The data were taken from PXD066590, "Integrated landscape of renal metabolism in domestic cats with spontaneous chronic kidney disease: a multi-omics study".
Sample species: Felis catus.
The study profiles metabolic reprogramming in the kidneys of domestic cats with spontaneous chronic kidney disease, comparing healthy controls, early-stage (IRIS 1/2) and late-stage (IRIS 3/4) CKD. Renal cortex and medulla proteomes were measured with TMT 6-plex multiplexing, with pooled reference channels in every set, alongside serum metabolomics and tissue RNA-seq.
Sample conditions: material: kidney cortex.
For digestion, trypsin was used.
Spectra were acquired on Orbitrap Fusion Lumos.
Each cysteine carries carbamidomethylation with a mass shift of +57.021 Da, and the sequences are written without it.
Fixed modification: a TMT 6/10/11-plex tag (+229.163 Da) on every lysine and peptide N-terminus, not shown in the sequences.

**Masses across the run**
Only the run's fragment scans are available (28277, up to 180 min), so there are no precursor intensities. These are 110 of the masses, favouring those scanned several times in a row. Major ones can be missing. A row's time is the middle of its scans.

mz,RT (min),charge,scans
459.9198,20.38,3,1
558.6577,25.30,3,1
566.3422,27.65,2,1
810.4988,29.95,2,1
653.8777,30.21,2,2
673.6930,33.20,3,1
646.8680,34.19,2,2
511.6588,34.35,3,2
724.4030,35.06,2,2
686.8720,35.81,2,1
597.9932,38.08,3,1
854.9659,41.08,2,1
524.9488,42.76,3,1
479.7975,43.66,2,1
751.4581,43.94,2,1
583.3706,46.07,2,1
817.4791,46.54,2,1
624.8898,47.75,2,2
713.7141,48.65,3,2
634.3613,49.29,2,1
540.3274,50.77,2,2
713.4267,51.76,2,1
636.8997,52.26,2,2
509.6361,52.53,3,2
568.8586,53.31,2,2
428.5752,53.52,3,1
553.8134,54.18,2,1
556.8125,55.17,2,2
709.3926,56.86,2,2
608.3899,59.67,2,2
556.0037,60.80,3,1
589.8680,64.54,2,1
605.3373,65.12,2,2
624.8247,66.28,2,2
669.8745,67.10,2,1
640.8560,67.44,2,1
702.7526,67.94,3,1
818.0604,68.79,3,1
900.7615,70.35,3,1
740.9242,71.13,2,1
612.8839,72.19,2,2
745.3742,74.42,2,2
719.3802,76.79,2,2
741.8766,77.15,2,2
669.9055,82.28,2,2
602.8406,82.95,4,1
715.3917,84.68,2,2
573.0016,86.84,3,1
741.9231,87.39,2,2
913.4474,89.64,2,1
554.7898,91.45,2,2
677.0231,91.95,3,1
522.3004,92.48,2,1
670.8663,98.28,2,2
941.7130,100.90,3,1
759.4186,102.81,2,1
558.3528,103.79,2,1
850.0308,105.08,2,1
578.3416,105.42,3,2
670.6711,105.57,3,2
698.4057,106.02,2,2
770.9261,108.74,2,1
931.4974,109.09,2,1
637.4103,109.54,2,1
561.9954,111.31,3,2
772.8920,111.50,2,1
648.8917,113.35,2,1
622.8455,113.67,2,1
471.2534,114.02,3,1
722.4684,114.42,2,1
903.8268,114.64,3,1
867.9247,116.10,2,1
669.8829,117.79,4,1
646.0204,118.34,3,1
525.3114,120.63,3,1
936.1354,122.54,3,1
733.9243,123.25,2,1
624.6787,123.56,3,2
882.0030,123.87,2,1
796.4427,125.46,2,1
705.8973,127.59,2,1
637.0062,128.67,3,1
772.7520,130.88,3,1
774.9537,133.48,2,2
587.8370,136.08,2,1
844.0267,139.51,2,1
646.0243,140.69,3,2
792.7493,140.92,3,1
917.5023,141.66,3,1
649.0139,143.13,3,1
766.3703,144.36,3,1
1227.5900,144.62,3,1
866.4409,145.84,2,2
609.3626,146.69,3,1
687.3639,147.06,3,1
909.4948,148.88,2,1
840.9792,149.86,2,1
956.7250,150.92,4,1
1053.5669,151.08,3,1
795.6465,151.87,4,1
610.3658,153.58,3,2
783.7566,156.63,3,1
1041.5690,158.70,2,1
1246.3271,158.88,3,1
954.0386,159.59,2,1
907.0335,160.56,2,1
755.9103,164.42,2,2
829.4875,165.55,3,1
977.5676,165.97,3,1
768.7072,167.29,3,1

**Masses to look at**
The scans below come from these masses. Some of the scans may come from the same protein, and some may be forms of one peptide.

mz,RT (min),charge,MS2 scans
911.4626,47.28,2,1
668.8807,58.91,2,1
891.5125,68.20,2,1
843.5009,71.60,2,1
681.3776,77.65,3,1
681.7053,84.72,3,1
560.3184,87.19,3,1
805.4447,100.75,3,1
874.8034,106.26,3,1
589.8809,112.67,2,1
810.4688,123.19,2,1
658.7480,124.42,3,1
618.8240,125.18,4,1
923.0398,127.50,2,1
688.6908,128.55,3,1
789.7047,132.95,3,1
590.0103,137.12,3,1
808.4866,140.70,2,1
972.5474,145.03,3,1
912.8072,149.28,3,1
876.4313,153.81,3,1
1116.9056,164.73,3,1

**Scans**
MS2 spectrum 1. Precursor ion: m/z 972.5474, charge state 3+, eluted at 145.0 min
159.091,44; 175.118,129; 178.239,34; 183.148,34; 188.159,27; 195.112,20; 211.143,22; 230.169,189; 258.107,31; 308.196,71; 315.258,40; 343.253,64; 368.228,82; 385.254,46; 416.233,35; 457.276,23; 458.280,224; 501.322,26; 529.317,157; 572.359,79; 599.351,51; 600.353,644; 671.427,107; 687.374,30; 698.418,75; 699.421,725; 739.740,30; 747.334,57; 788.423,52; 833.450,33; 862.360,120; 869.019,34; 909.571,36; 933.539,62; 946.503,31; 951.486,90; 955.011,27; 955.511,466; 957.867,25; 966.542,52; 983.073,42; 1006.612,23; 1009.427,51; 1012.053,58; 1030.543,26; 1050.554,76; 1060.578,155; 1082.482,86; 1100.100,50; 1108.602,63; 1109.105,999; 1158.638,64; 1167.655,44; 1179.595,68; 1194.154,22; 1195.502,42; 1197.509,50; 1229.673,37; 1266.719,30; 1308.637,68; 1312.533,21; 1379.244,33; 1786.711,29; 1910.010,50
Ions assigned: y(1) +R at 175.12, y(3) +PL at 385.25, y(6) +SSQ at 687.37, y(7) +T at 788.42, y(8) +Y at 951.49, y(9) +V at 1050.55, y(10) +E at 1179.60, y(11) +E at 1308.64, y(12)++ +K at 833.45, y(14) +PF at 1910.01, y(14)++ at 955.51, y(15)++ +L at 1012.05, y(16)++ +P at 1060.58, y(17)++ +P at 1109.11, y(19)++ +AV at 1194.15, y(20)++ +A at 1229.67, b(1) +L at 343.25, b(2) +D at 458.28, b(3) +A at 529.32, b(4) +A at 600.35, b(5) +V at 699.42, b(8) +PPL at 1006.61, b(12)++ at 869.02, b(13)++ +E at 933.54, b(14)++ +V at 983.07, b(17)++ +YTS at 1158.64, y(3)-NH3 at 368.23, y(14)-H2O++ at 946.50, y(17)-H2O++ at 1100.10, a(1) at 315.26, a(3) at 501.32, a(4) at 572.36, a(5) at 671.43, precursor-H2O+++ at 966.54, int. PL-CO at 183.15, int. PP at 195.11, int. PL at 211.14, int. DAA at 258.11, int. PPL at 308.20, int. PPLPFK at 909.57, cleaved tag at 230.17
Leading candidate: LDAAVPPLPFKEEVYTSSQPLR
Probability correct: 0.99
Source protein: fatty acid amide hydrolase (FAAH, A0ABI8A8D0)

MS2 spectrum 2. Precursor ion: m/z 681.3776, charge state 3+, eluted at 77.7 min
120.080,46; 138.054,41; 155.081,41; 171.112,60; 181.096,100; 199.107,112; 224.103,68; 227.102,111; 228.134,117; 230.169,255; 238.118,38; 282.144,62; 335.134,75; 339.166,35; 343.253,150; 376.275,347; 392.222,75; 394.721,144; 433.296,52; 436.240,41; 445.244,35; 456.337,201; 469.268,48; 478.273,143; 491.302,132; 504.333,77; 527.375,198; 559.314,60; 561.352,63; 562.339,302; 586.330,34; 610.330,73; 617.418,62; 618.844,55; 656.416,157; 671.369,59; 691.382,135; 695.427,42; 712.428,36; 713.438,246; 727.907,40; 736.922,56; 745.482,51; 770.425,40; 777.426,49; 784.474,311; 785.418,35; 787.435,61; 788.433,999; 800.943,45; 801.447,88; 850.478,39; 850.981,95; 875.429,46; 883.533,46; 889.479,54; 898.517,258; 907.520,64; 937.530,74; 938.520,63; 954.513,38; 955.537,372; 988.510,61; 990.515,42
Ions assigned: y(1) +K at 376.28, y(2) +D at 491.30, y(3) +A at 562.34, y(4) +E at 691.38, y(5) +P at 788.43, y(5)++ at 394.72, y(6) +T at 889.48, y(6)++ at 445.24, b(1) +I at 343.25, b(2) +I at 456.34, b(3) +A at 527.38, b(4) +E at 656.42, b(5) +G at 713.44, b(6) +A at 784.47, b(7) +N at 898.52, b(8) +G at 955.54, y(5)-H2O at 770.43, y(6)-H2O++ at 436.24, b(5)-H2O at 695.43, b(8)-H2O at 937.53, b(8)-NH3 at 938.52, int. GP at 155.08, int. PT-CO at 171.11, int. PT-H2O at 181.10, int. PT at 199.11, int. PE at 227.10, cleaved tag at 230.17
Leading candidate: IIAEGANGPTTPEADK
Probability correct: 0.99
Source protein: Glutamate dehydrogenase 1, mitochondrial (GLUD1, A0ABI7WMV6)

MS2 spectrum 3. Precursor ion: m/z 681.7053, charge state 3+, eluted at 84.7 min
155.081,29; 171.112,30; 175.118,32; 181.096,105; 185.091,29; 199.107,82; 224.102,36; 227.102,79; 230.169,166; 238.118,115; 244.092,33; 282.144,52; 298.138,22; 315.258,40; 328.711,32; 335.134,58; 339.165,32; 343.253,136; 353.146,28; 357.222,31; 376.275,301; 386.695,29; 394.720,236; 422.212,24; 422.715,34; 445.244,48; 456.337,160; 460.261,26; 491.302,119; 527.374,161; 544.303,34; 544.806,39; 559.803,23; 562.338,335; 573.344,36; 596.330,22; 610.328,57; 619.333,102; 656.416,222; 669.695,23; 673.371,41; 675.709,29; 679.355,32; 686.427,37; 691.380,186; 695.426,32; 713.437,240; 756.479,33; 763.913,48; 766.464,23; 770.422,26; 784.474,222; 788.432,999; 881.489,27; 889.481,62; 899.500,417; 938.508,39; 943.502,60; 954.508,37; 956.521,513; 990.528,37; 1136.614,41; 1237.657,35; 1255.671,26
Compared with scan 2, the neutral mass is about 0.98 Da heavier. The peaks in common include scan 2's y(1), y(2), y(3), y(4), y(5), y(5)++, y(6) and y(6)++. Shifted by that mass: that scan's b(7) to 899.50, b(8) to 956.52.
Ions assigned: y(1) +K at 376.28, y(2) +D at 491.30, y(3) +A at 562.34, y(4) +E at 691.38, y(5) +P at 788.43, y(5)++ at 394.72, y(6) +T at 889.48, y(6)++ at 445.24, y(7) +T at 990.53, b(1) +I at 343.25, b(2) +I at 456.34, b(3) +A at 527.37, b(4) +E at 656.42, b(5) +G at 713.44, b(6) +A at 784.47, b(7) +N[+0.9840] at 899.50, b(8) +G at 956.52, b(11) +PTT at 1255.67, y(4)-H2O at 673.37, y(5)-H2O at 770.42, b(5)-H2O at 695.43, b(6)-H2O at 766.46, b(7)-H2O at 881.49, b(8)-H2O at 938.51, b(10)-H2O at 1136.61, b(11)-H2O at 1237.66, a(1) at 315.26, a(6) at 756.48, int. GP at 155.08, int. PT-CO at 171.11, int. PT-H2O at 181.10, int. PT at 199.11, int. PE at 227.10, int. GAN[+0.9840] at 244.09, int. PEA at 298.14, cleaved tag at 230.17
Leading candidate: IIAEGAN[+0.9840]GPTTPEADK
Probability correct: 0.99
Source protein: Glutamate dehydrogenase 1, mitochondrial (GLUD1, A0ABI7WMV6)

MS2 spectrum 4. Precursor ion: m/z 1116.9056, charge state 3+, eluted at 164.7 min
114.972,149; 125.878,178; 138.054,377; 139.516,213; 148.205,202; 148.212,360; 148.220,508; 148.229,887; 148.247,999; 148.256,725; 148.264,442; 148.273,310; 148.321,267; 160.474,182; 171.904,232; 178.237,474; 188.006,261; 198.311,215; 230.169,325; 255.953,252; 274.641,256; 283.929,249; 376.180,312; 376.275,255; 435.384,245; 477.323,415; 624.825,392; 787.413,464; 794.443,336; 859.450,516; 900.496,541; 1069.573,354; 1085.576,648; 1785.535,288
Ions assigned: y(1) +K at 376.28, y(2) +T at 477.32, y(5) +TTD at 794.44, y(7) +FQ at 1069.57, b(5) at 787.41, b(6) +L at 900.50, b(8) +GQ at 1085.58, cleaved tag at 230.17
Leading candidate: SENQVLGQYIENLMSASSVFQTTDTK
Probability correct: 0.90
Source protein: Short coiled-coil protein (SCOC, A0ABI7VRN2)

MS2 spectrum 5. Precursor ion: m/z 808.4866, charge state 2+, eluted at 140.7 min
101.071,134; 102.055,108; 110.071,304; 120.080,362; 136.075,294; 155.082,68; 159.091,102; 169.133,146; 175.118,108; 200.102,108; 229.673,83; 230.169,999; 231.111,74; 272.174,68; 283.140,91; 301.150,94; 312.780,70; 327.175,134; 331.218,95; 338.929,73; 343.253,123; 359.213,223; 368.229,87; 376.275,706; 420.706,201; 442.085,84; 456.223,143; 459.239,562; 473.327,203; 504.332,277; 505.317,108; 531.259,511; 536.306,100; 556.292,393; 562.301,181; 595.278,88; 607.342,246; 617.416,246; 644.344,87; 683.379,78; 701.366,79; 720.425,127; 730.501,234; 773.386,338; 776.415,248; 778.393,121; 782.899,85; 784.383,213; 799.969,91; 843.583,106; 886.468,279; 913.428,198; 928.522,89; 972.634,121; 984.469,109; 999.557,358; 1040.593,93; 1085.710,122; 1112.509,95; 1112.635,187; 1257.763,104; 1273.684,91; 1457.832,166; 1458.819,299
Ions assigned: y(1) +K at 376.28, y(2) +Q at 504.33, y(3) +L at 617.42, y(4) +L at 730.50, y(5) +L at 843.58, y(6) +E at 972.63, b(4) at 644.34, b(5) +E at 773.39, b(6) +L at 886.47, b(7) +L at 999.56, b(8) +L at 1112.64, precursor-NH3++ at 799.97, imm Q at 101.07, imm E at 102.06, cleaved tag at 230.17
Leading candidate: DVAEELLLQK
Probability correct: 0.99
Source protein: RGS domain-containing protein (RGS22, A0ABI7XZQ2)

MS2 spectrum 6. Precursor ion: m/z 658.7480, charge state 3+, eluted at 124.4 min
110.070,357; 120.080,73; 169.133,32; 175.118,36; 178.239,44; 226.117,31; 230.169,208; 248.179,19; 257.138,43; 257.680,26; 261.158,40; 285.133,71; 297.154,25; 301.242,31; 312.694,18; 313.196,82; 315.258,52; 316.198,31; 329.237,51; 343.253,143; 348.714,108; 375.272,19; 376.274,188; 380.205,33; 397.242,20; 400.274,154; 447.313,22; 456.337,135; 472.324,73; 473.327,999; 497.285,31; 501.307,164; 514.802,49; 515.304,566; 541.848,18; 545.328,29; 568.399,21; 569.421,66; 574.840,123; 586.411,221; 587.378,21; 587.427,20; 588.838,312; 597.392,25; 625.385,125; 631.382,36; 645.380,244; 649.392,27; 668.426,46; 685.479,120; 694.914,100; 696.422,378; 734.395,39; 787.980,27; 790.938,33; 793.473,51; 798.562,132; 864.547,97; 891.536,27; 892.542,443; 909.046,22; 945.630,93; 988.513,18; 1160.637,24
Ions assigned: y(1) +K at 376.27, y(2) +P at 473.33, y(3) +I at 586.41, y(4) +V at 685.48, y(5) +L at 798.56, y(6) +F at 945.63, y(7)++ +H at 541.85, y(12)++ at 787.98, b(1) +V at 329.24, b(2) +A at 400.27, b(4) +PQ at 625.39, b(5) +A at 696.42, b(6) +P at 793.47, b(7) +V at 892.54, b(8)++ +H at 515.30, b(9)++ +F at 588.84, b(10)++ +L at 645.38, b(11)++ +V at 694.91, y(3)-H2O at 568.40, a(1) at 301.24, a(4) at 597.39, a(5) at 668.43, a(7) at 864.55, int. PQ at 226.12, int. HF-CO at 257.14, int. FL at 261.16, int. HF at 285.13, int. APQ at 297.15, int. VHFL at 497.29, imm H at 110.07, imm F at 120.08, cleaved tag at 230.17
Leading candidate: VAPQAPVHFLVIPK
Probability correct: 0.99
Source protein: HIT domain-containing protein (SPAG8, A0ABI7X428)

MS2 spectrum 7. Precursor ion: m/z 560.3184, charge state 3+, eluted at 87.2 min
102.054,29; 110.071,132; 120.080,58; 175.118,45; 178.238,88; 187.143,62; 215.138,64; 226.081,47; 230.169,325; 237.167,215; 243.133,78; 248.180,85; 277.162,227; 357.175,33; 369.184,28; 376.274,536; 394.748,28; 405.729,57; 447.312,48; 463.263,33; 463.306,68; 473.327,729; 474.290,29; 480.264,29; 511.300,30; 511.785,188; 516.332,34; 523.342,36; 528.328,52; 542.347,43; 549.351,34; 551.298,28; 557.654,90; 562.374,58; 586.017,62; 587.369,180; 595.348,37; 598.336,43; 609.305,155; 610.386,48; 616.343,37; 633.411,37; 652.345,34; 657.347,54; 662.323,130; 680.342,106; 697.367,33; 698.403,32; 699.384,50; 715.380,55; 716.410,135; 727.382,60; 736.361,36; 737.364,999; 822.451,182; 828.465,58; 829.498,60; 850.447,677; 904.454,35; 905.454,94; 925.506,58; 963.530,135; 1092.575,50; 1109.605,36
Ions assigned: y(1) +K at 376.27, y(2) +P at 473.33, y(2)++ at 237.17, y(3) +N at 587.37, y(4) +E at 716.41, y(5) +L at 829.50, b(2) +SY at 480.26, b(3) +E at 609.31, b(4) +A at 680.34, b(5) +G at 737.36, b(6) +I at 850.45, b(7) +L at 963.53, b(8) +E at 1092.58, y(4)-H2O at 698.40, y(4)-NH3 at 699.38, a(4) at 652.35, a(6) at 822.45, int. LE-CO at 215.14, int. LE at 243.13, int. LEN at 357.18, imm E at 102.05, cleaved tag at 230.17
Leading candidate: SYEAGILENPK
Probability correct: 0.99
Source protein: argininosuccinate synthase (ASS1, A0ABI7Y4R5)

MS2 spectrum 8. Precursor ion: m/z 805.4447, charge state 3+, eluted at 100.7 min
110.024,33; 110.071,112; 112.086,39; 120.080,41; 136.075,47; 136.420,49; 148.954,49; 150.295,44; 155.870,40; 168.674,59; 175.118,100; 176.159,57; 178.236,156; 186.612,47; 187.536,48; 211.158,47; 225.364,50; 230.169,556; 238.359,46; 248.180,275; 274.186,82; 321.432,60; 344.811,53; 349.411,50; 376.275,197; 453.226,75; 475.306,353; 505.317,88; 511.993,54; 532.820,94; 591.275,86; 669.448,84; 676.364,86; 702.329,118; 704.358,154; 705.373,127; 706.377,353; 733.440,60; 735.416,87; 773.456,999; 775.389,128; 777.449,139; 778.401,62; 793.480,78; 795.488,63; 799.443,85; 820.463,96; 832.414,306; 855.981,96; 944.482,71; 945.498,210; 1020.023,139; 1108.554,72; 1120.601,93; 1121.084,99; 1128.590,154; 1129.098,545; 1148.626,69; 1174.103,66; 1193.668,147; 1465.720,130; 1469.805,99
Ions assigned: y(1) +K at 376.28, y(2) +E at 505.32, y(4)++ +SK at 475.31, y(5)++ +D at 532.82, y(6) +E at 1193.67, y(8) +YL at 1469.81, y(8)++ at 735.42, y(10)++ +GI at 820.46, y(11)++ +A at 855.98, b(4) at 591.28, b(5) +L at 704.36, b(6) +A at 775.39, b(7) +G at 832.41, b(8) +I at 945.50, b(9) +Y at 1108.55, b(12) +LED at 1465.72, b(15)++ +SKE at 1020.02, a(5) at 676.36, precursor-H2O+++ at 799.44, imm Y at 136.08, cleaved tag at 230.17
Leading candidate: GSGCLAGIYLEDSKEK
Probability correct: 0.99
Source protein: Plectin (PYGM, A0ABI7VTX6)

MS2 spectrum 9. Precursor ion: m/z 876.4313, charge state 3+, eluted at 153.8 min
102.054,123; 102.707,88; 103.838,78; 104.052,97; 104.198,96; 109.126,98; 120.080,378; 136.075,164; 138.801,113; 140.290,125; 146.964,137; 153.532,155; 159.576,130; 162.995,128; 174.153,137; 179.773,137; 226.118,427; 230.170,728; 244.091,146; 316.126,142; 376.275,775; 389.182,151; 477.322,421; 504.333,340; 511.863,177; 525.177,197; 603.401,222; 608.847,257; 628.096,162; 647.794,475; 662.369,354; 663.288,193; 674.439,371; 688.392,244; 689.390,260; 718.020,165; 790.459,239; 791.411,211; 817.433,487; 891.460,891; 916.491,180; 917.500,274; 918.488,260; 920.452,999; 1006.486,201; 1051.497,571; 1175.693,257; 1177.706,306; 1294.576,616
Ions assigned: y(1) +K at 376.28, y(2) +T at 477.32, y(6) at 891.46, y(7) +D at 1006.49, b(4) at 662.37, b(5) +E at 791.41, b(6) +E at 920.45, b(7) +M at 1051.50, b(9) +NE at 1294.58, imm E at 102.05, imm M at 104.05, imm F at 120.08, cleaved tag at 230.17
Leading candidate: GLFDEEMNEILTDPSDDTK
Probability correct: 0.99
Source protein: Plectin (PYGM, A0ABI7VTX6)

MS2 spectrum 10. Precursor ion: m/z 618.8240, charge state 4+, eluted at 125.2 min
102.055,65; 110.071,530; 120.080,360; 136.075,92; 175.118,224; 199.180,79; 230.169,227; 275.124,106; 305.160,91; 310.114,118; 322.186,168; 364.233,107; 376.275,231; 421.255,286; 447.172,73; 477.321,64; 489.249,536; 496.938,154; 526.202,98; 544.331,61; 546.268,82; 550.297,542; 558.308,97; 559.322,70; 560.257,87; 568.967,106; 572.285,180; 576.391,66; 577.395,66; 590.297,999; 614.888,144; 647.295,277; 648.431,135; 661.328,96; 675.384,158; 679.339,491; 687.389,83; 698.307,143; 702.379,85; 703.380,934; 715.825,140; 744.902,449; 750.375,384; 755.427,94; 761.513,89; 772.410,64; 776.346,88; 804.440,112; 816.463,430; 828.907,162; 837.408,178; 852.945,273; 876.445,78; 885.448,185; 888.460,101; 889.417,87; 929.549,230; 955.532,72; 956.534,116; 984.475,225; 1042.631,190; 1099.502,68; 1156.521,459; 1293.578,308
Ions assigned: y(1) +R at 175.12, y(2) +F at 322.19, y(3) +V at 421.26, y(4) +E at 550.30, y(5) +E at 679.34, y(6) +A at 750.38, y(7) +S at 837.41, y(8) +F at 984.48, y(9) +D at 1099.50, y(10) +G at 1156.52, y(11) +H at 1293.58, y(11)++ at 647.30, y(12)++ +H at 715.83, y(14)++ +LL at 828.91, y(15)++ +L at 885.45, b(3) +SGD at 489.25, b(4) +T at 590.30, b(5) +L at 703.38, b(6) +L at 816.46, b(7) +L at 929.55, b(8) +L at 1042.63, b(11)++ +HHG at 687.39, b(12)++ +D at 744.90, b(12)+++ at 496.94, y(2)-NH3 at 305.16, y(5)-H2O at 661.33, y(15)-H2O++ at 876.45, b(4)-H2O at 572.29, b(14)-H2O++ at 852.95, b(15)-H2O++ at 888.46, a(5) at 675.38, int. HH at 275.12, int. HGD at 310.11, int. LLH at 364.23, int. HHGD at 447.17, imm E at 102.06, imm H at 110.07, imm F at 120.08, cleaved tag at 230.17
Leading candidate: SGDTLLLLHHGDFSAEEVFR
Probability correct: 0.99
Source protein: Transmembrane protein 43 (TMEM43, A0ABI7XBY5)

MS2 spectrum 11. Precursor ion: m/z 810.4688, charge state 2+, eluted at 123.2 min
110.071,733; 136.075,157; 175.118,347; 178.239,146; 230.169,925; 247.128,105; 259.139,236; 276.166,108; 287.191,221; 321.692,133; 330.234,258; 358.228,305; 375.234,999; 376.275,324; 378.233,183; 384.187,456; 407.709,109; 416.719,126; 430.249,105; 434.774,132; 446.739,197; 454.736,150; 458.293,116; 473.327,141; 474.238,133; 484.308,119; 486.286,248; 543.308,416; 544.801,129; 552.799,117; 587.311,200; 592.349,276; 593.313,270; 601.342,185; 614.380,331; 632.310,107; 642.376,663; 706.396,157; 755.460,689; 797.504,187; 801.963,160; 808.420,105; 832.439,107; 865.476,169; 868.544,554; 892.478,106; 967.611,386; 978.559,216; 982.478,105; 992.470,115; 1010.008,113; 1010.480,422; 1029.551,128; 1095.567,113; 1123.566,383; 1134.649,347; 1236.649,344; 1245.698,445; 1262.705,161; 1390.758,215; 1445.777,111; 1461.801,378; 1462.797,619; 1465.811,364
Ions assigned: y(1) +R at 175.12, y(2) +T at 276.17, y(3) +V at 375.23, y(7) at 865.48, y(8) +I at 978.56, y(10) +GV at 1134.65, y(11) +Q at 1262.71, b(1) +G at 287.19, b(2) +A at 358.23, b(3) +Q at 486.29, b(4) +G at 543.31, b(5) +V at 642.38, b(6) +I at 755.46, b(7) +L at 868.54, b(8) +V at 967.61, b(10) +YD at 1245.70, y(2)-NH3 at 259.14, a(2) at 330.23, a(3) at 458.29, a(5) at 614.38, imm Y at 136.08, cleaved tag at 230.17
Leading candidate: GAQGVILVYDVTR
Probability correct: 0.99
Source protein: Ras-related protein Rab-18 (RAB18, A0ABI7XQJ9)

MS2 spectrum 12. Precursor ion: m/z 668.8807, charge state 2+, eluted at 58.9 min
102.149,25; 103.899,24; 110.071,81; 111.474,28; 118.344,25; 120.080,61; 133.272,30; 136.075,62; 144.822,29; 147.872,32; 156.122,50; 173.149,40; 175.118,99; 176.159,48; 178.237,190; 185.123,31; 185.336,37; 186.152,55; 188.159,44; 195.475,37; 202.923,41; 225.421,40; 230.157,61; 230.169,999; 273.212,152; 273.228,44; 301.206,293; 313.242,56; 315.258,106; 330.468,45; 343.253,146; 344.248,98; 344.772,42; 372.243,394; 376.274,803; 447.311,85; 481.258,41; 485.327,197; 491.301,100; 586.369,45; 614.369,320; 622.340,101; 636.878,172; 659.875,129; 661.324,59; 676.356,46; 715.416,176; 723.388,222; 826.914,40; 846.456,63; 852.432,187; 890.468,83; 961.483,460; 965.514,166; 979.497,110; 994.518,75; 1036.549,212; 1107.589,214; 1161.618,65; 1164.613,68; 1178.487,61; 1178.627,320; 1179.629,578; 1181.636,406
Ions assigned: y(1) +K at 376.27, y(2) +D at 491.30, y(3) +M at 622.34, y(4) +T at 723.39, y(5) +E at 852.43, y(6) +L at 965.51, y(7) +A at 1036.55, b(1) +A at 301.21, b(2) +A at 372.24, b(3) +L at 485.33, b(4) +E at 614.37, b(5) +T at 715.42, b(6) +M at 846.46, b(7) +D at 961.48, a(1) at 273.21, a(2) at 344.25, precursor-H2O++ at 659.88, cleaved tag at 230.17
Leading candidate: AALETMDK
Probability correct: 0.99
Source protein: fatty acid amide hydrolase (FAAH, A0ABI8A8D0)

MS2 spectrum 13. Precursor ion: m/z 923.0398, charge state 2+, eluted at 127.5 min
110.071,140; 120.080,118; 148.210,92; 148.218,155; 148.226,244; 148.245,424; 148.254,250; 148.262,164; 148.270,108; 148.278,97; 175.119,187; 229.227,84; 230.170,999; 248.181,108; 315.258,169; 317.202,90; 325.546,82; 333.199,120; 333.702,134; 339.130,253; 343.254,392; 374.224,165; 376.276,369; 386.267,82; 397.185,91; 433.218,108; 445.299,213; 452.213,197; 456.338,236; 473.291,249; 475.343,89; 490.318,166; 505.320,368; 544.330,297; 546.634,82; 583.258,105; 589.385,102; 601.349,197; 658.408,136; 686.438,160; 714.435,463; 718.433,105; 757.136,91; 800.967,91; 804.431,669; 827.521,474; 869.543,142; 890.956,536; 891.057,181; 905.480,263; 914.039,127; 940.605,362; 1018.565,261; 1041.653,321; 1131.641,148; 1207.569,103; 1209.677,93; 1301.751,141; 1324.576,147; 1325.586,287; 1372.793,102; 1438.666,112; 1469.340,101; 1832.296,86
Ions assigned: y(1) +K at 376.28, y(2) +E at 505.32, y(5) +PSD at 804.43, y(6) +T at 905.48, y(7) +L at 1018.57, y(8) +L at 1131.64, y(10) +GL at 1301.75, y(11) +A at 1372.79, b(1) +S at 317.20, b(2) +G at 374.22, b(3) +V at 473.29, b(4) +A at 544.33, b(5) +G at 601.35, b(6) +L at 714.44, b(7) +L at 827.52, b(8) +L at 940.61, b(9) +T at 1041.65, a(3) at 445.30, a(6) at 686.44, precursor-H2O++ at 914.04, cleaved tag at 230.17
Leading candidate: SGVAGLLLTPSDEK
Probability correct: 0.99
Source protein: Plectin (PYGM, A0ABI7VTX6)

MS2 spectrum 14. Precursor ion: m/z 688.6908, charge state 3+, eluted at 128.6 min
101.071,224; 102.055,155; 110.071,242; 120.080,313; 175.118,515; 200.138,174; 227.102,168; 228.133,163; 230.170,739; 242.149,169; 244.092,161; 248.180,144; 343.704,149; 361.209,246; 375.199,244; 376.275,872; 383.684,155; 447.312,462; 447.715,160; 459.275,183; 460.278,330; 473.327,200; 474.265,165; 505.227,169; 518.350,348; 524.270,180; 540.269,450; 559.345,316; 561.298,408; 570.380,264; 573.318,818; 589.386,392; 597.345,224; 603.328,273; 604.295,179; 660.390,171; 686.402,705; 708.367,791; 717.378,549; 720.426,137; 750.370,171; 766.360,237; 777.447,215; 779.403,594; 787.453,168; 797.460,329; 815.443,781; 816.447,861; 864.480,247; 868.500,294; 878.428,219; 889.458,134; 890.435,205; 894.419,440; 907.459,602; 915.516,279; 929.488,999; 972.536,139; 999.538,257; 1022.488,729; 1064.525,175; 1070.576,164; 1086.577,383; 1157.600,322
Ions assigned: y(1) +R at 175.12, y(3) +AE at 375.20, y(4) +V at 474.27, y(5) +S at 561.30, y(6) +F at 708.37, y(7) +A at 779.40, y(8) +Q at 907.46, y(9) +D at 1022.49, b(2) +QT at 459.28, b(3) +N at 573.32, b(4) +L at 686.40, b(5) +E at 815.44, b(6) +N at 929.49, b(8) +LD at 1157.60, y(8)-H2O at 889.46, y(8)-NH3 at 890.44, a(5) at 787.45, imm Q at 101.07, imm E at 102.06, imm F at 120.08, cleaved tag at 230.17
Leading candidate: QTNLENLDQAFSVAER
Probability correct: 0.99
Source protein: Plectin (PYGM, A0ABI7VTX6)

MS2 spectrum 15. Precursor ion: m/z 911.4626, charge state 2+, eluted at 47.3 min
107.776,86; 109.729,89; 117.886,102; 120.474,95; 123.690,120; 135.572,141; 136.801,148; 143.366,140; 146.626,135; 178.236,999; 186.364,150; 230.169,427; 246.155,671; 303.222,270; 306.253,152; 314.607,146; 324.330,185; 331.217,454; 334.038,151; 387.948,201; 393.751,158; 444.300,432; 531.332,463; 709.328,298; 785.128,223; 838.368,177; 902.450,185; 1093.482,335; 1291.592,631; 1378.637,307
Ions assigned: y(2) +AR at 246.16, y(6) at 709.33, y(7) +E at 838.37, y(10) +PSA at 1093.48, y(12) +PT at 1291.59, y(13) +S at 1378.64, b(1) +T at 331.22, b(2) +L at 444.30, b(3) +S at 531.33, a(1) at 303.22, precursor-H2O++ at 902.45, cleaved tag at 230.17
Leading candidate: TLSPTPSAEGYQDAR
Probability correct: 0.99
Source protein: Actin binding LIM protein 1 (ABLIM1, A0ABI7WTD5)

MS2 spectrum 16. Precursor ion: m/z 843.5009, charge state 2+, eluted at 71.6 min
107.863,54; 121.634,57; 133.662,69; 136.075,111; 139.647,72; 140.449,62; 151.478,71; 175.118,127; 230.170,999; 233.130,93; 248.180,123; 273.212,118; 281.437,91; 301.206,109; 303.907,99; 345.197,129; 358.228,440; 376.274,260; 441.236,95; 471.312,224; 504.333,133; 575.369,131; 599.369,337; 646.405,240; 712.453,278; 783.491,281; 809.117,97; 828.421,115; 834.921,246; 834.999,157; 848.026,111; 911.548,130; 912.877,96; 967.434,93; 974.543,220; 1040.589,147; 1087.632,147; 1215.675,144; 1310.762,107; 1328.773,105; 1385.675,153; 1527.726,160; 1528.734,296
Ions assigned: y(1) +K at 376.27, y(2) +Q at 504.33, y(3) +A at 575.37, y(4) +A at 646.41, y(7) +AQE at 974.54, y(8) +L at 1087.63, y(9) +Q at 1215.68, y(10) +L at 1328.77, b(1) +Q at 358.23, b(2) +L at 471.31, b(3) +Q at 599.37, b(4) +L at 712.45, b(5) +A at 783.49, b(6) +Q at 911.55, b(7) +E at 1040.59, y(10)-H2O at 1310.76, cleaved tag at 230.17
Leading candidate: QLQLAQEAAQK
Probability correct: 0.99
Source protein: Plectin (PYGM, A0ABI7VTX6)

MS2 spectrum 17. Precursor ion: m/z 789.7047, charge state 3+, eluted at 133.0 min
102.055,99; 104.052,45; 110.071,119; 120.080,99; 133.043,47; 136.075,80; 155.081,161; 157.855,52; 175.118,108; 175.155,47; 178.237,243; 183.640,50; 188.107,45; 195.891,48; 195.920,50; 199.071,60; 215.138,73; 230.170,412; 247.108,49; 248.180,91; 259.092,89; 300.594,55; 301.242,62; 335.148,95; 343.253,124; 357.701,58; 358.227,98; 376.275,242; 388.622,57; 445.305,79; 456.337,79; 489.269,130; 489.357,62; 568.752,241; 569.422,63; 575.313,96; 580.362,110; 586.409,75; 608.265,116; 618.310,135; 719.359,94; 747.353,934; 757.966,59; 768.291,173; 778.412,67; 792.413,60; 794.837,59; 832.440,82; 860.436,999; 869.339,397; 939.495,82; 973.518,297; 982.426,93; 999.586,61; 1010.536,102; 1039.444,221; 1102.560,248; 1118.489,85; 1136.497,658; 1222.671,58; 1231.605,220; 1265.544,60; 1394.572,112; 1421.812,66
Ions assigned: y(1) +R at 175.12, y(2) +C at 335.15, y(4) +CI at 608.27, y(5) +C at 768.29, y(6) +T at 869.34, y(7) +L at 982.43, y(8) +G at 1039.44, y(9) +P at 1136.50, y(9)++ at 568.75, y(10) +E at 1265.54, y(11) +E at 1394.57, b(1) +Q at 358.23, b(2) +M at 489.27, b(3) +E at 618.31, b(4) +E at 747.35, b(5) +L at 860.44, b(6) +I at 973.52, b(7) +E at 1102.56, b(8) +E at 1231.61, y(9)-H2O at 1118.49, a(4) at 719.36, a(5) at 832.44, int. PG at 155.08, int. LT at 215.14, int. EE at 259.09, imm E at 102.06, imm M at 104.05, imm C(cam) at 133.04, cleaved tag at 230.17
Leading candidate: QMEELIEEPGLTCCICR
Probability correct: 0.99
Source protein: UBR-type domain-containing protein (UBR4, A0ABI7ZK53)

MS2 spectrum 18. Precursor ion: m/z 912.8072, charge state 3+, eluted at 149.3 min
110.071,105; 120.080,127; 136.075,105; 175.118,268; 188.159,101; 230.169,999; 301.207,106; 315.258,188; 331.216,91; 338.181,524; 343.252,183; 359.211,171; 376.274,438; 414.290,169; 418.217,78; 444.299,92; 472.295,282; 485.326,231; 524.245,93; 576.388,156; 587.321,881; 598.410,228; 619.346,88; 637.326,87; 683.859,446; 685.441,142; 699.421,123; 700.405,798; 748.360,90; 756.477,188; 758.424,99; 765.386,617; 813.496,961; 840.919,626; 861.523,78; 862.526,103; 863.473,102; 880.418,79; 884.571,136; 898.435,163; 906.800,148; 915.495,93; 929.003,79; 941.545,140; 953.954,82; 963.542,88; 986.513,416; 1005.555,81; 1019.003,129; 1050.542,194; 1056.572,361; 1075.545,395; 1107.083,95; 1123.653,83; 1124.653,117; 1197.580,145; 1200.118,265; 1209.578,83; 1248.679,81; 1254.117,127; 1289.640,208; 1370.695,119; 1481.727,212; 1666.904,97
Ions assigned: y(1) +R at 175.12, y(2) +Y at 338.18, y(4) +GE at 524.25, y(5) +L at 637.33, y(6) +Q at 765.39, y(7) +D at 880.42, y(9)++ +EK at 683.86, y(10) +D at 1481.73, y(12)++ +AQ at 840.92, y(13)++ +D at 898.44, y(15)++ +LQ at 1019.00, y(16)++ +L at 1075.55, y(18)++ +ED at 1197.58, b(1) +L at 343.25, b(2) +E at 472.30, b(3) +D at 587.32, b(4) +L at 700.41, b(5) +L at 813.50, b(6) +Q at 941.55, b(7) +D at 1056.57, b(10) +AQD at 1370.70, b(12)++ +EK at 929.00, b(13)++ +D at 986.51, b(14)++ +Q at 1050.54, b(15)++ +L at 1107.08, b(17)++ +GE at 1200.12, y(6)-NH3 at 748.36, y(14)-NH3++ at 953.95, a(1) at 315.26, a(2) at 444.30, precursor-H2O+++ at 906.80, imm Y at 136.08, cleaved tag at 230.17
Leading candidate: LEDLLQDAQDEKDQLGEYR
Probability correct: 0.99
Source protein: Plectin (PYGM, A0ABI7VTX6)

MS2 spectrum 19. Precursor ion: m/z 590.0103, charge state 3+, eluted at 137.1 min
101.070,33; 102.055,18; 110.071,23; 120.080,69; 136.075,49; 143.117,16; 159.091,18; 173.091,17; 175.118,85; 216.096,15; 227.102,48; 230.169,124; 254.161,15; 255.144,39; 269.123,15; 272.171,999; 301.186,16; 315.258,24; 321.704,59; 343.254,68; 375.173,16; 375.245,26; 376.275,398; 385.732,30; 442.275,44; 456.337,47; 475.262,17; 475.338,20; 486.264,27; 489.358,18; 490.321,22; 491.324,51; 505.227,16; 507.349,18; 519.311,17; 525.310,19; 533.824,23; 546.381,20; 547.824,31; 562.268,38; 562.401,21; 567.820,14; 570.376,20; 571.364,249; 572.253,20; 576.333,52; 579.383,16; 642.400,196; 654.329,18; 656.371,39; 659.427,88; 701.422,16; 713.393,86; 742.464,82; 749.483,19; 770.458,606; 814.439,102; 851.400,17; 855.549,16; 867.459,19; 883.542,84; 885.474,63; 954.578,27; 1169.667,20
Ions assigned: y(1) +R at 175.12, y(2) +P at 272.17, y(4) +VD at 486.26, y(6) +GI at 656.37, y(7) +G at 713.39, y(8) +T at 814.44, y(9) +A at 885.47, b(1) +L at 343.25, b(2) +L at 456.34, b(3) +D at 571.36, b(4) +A at 642.40, b(5) +Q at 770.46, b(6) +L at 883.54, b(7) +A at 954.58, b(10) +TGG at 1169.67, y(2)-H2O at 254.16, y(2)-NH3 at 255.14, y(9)-H2O at 867.46, a(1) at 315.26, a(5) at 742.46, a(6) at 855.55, int. AT at 173.09, int. TGG at 216.10, imm Q at 101.07, cleaved tag at 230.17
Leading candidate: LLDAQLATGGIVDPR
Probability correct: 0.99
Source protein: Plectin (PYGM, A0ABI7VTX6)

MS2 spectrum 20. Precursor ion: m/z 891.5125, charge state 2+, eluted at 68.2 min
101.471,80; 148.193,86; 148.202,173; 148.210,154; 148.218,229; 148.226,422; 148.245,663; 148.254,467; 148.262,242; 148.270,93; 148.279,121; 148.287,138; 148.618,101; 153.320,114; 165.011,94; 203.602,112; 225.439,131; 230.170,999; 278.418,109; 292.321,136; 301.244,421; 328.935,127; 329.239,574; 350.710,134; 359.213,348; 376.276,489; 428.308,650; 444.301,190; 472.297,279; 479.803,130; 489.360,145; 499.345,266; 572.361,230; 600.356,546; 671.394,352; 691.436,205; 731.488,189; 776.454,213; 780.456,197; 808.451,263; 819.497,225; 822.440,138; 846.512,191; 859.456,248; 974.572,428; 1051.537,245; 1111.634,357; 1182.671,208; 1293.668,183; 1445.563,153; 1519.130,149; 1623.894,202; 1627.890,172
Ions assigned: y(1) +K at 376.28, y(2) +L at 489.36, y(4) +EL at 731.49, y(5) +D at 846.51, y(7) +GA at 974.57, y(8) +H at 1111.63, y(9) +A at 1182.67, b(1) +E at 359.21, b(2) +L at 472.30, b(3) +Q at 600.36, b(4) +A at 671.39, b(5) +H at 808.45, b(8) +GAD at 1051.54, b(10) +EL at 1293.67, a(2) at 444.30, a(3) at 572.36, a(5) at 780.46, cleaved tag at 230.17
Leading candidate: ELQAHGADELLK
Probability correct: 0.99
Source protein: Arp2/3 complex 34 kDa subunit (ARPC2, A0ABI7YXA9)

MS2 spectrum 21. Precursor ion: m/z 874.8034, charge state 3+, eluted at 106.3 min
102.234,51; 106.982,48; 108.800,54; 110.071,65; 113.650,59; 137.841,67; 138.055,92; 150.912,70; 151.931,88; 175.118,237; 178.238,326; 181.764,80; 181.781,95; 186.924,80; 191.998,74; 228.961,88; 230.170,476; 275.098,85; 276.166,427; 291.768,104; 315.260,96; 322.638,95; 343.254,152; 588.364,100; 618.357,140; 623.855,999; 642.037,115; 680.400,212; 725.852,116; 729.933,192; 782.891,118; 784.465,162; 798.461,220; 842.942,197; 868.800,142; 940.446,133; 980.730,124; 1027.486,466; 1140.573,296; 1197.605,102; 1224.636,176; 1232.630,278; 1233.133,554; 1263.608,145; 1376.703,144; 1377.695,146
Ions assigned: y(1) +R at 175.12, y(8) at 940.45, y(9) +S at 1027.49, y(11) +VH at 1263.61, y(12) +I at 1376.70, y(19)++ at 1140.57, b(1) +I at 343.25, b(8)++ at 623.86, b(9)++ +I at 680.40, b(10)++ +V at 729.93, b(11)++ +H at 798.46, b(19)++ at 1224.64, a(1) at 315.26, precursor-H2O+++ at 868.80, imm H at 110.07, cleaved tag at 230.17, y(12) M+1 at 1377.70
Leading candidate: ISGASEKDIVHSGLAYTMER
Probability correct: 0.90
Source protein: Glutamate dehydrogenase 1, mitochondrial (GLUD1, A0ABI7WMV6)

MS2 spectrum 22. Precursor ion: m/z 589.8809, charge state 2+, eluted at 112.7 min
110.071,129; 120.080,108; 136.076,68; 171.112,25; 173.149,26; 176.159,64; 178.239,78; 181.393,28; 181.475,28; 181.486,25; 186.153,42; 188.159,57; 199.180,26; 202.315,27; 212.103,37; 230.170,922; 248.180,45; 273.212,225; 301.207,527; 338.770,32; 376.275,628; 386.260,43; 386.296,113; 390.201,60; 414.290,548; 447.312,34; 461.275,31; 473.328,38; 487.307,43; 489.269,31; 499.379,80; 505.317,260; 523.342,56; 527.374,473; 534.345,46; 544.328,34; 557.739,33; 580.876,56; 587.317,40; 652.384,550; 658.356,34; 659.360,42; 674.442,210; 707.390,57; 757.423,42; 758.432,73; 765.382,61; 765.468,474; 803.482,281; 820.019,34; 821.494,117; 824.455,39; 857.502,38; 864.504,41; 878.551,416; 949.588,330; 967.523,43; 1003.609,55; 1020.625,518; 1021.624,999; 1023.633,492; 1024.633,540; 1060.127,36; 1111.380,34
Ions assigned: none made
Leading candidate: unidentified

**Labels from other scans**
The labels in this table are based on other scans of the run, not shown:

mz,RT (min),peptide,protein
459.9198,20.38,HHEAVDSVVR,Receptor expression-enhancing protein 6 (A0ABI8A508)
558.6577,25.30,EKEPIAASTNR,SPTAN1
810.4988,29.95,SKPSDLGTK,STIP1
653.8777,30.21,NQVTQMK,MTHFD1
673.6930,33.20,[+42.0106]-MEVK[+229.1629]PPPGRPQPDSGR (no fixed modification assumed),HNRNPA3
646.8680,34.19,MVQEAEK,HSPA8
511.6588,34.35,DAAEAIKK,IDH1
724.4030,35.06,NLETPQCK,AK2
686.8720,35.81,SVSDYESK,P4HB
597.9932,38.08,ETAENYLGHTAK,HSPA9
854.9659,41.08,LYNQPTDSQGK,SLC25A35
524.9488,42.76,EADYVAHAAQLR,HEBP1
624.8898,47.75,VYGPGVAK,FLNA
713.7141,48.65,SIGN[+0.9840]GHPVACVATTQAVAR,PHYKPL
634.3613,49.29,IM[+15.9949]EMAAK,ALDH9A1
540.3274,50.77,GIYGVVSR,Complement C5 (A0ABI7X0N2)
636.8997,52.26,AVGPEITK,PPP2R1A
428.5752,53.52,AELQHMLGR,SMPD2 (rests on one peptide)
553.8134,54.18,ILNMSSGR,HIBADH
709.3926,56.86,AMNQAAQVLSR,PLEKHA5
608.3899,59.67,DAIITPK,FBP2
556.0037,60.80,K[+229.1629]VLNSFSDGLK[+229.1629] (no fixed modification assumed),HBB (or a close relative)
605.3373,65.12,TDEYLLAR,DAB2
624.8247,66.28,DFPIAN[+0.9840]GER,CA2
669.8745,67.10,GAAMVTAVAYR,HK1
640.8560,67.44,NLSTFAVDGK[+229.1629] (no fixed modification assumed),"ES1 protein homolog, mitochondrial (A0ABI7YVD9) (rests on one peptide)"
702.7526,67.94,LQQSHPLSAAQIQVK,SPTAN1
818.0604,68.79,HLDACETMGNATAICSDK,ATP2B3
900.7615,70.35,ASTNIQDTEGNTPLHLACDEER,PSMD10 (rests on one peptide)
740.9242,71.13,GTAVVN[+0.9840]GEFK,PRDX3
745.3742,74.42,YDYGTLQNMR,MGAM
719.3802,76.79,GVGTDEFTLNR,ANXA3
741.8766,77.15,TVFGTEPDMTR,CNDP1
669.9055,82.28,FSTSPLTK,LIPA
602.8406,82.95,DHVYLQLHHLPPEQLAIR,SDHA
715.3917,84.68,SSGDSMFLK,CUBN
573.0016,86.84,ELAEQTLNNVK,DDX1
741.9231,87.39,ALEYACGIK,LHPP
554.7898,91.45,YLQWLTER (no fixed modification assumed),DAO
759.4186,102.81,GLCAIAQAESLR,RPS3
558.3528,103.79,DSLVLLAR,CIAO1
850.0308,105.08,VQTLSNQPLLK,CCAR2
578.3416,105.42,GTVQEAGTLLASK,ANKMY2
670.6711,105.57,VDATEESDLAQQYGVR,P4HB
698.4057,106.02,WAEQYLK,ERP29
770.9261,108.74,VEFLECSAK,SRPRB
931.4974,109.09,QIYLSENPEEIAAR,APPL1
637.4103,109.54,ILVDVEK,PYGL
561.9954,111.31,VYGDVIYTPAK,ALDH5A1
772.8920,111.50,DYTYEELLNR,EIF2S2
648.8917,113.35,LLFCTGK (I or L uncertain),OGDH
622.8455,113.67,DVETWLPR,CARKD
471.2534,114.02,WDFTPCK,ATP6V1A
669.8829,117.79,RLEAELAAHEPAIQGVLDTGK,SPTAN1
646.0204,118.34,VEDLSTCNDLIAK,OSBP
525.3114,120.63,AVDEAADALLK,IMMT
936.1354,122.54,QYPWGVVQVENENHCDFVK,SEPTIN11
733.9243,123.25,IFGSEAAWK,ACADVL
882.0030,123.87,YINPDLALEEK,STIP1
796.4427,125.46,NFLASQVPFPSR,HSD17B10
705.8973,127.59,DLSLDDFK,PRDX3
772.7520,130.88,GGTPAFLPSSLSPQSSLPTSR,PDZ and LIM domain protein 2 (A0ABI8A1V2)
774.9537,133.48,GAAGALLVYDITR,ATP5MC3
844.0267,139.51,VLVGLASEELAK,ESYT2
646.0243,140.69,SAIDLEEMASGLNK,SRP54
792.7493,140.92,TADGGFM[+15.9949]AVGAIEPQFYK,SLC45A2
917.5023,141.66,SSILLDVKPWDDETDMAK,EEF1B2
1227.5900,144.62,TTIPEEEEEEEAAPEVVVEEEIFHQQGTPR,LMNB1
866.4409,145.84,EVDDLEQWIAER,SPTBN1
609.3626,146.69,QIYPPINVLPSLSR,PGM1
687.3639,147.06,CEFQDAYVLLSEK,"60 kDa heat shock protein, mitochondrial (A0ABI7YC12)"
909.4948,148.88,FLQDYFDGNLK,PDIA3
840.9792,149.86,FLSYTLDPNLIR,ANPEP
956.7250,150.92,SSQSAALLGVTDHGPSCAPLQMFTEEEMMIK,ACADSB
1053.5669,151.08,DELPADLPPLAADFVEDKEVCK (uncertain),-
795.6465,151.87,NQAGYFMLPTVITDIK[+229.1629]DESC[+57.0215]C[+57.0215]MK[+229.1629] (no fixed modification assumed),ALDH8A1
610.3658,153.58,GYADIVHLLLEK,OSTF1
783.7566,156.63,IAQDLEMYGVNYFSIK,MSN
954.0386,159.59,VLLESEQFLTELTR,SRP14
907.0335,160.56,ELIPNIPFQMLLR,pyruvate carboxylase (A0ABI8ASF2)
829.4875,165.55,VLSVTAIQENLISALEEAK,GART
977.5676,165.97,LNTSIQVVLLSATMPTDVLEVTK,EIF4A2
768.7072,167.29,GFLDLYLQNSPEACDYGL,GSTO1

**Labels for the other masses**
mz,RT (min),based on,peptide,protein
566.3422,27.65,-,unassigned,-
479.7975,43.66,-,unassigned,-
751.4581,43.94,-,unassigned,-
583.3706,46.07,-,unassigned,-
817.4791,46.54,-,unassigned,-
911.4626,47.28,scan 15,TLSPTPSAEGYQDAR,ABLIM1
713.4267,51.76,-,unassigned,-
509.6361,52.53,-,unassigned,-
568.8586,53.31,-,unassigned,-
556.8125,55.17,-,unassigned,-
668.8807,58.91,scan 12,AALETMDK,FAAH
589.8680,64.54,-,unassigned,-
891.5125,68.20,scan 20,ELQAHGADELLK,ARPC2
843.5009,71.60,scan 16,QLQLAQEAAQK,PYGM
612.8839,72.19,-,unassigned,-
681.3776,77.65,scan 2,IIAEGANGPTTPEADK,GLUD1
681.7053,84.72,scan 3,IIAEGAN[+0.9840]GPTTPEADK,GLUD1
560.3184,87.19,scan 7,SYEAGILENPK,ASS1
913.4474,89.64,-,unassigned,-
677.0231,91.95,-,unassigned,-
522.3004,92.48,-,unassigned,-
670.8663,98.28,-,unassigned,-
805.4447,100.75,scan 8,GSGCLAGIYLEDSKEK,PYGM
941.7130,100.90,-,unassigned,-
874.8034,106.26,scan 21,ISGASEKDIVHSGLAYTMER,GLUD1
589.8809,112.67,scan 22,unassigned,-
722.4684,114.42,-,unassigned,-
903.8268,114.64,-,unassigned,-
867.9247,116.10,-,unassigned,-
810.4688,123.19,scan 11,GAQGVILVYDVTR,RAB18
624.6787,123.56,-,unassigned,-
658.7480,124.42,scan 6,VAPQAPVHFLVIPK,SPAG8
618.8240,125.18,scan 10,SGDTLLLLHHGDFSAEEVFR,TMEM43
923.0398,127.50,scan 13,SGVAGLLLTPSDEK,PYGM
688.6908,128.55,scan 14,QTNLENLDQAFSVAER,PYGM
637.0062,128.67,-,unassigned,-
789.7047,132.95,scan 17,QMEELIEEPGLTCCICR,UBR4
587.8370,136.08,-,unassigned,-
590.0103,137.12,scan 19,LLDAQLATGGIVDPR,PYGM
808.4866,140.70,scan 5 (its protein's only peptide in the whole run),DVAEELLLQK,RGS22 (rests on one peptide)
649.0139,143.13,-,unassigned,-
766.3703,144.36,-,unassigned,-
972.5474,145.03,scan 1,LDAAVPPLPFKEEVYTSSQPLR,FAAH
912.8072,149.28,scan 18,LEDLLQDAQDEKDQLGEYR,PYGM
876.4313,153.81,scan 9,GLFDEEMNEILTDPSDDTK,PYGM
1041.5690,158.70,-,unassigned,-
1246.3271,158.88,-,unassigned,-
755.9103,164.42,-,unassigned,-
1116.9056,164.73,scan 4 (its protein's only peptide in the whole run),SENQVLGQYIENLMSASSVFQTTDTK,SCOC (rests on one peptide)

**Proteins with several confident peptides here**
- Scans 1 and 12: 2 peptides of fatty acid amide hydrolase (FAAH, A0ABI8A8D0). These scans cover residues 135-142 and 390-411 of its 664 residues.
- Scans 2, 3 and 21: 2 peptides of Glutamate dehydrogenase 1, mitochondrial (GLUD1, A0ABI7WMV6). These scans cover residues 407-422 and 504-523 of its 565 residues.
- Scans 8, 9, 13, 14, 16, 18 and 19: 7 peptides of Plectin (PYGM, A0ABI7VTX6). These scans cover residues 602-617, 1146-1164, 2421-2431, 3082-3095, 3739-3754, 4185-4199 and 4456-4474 of its 4933 residues.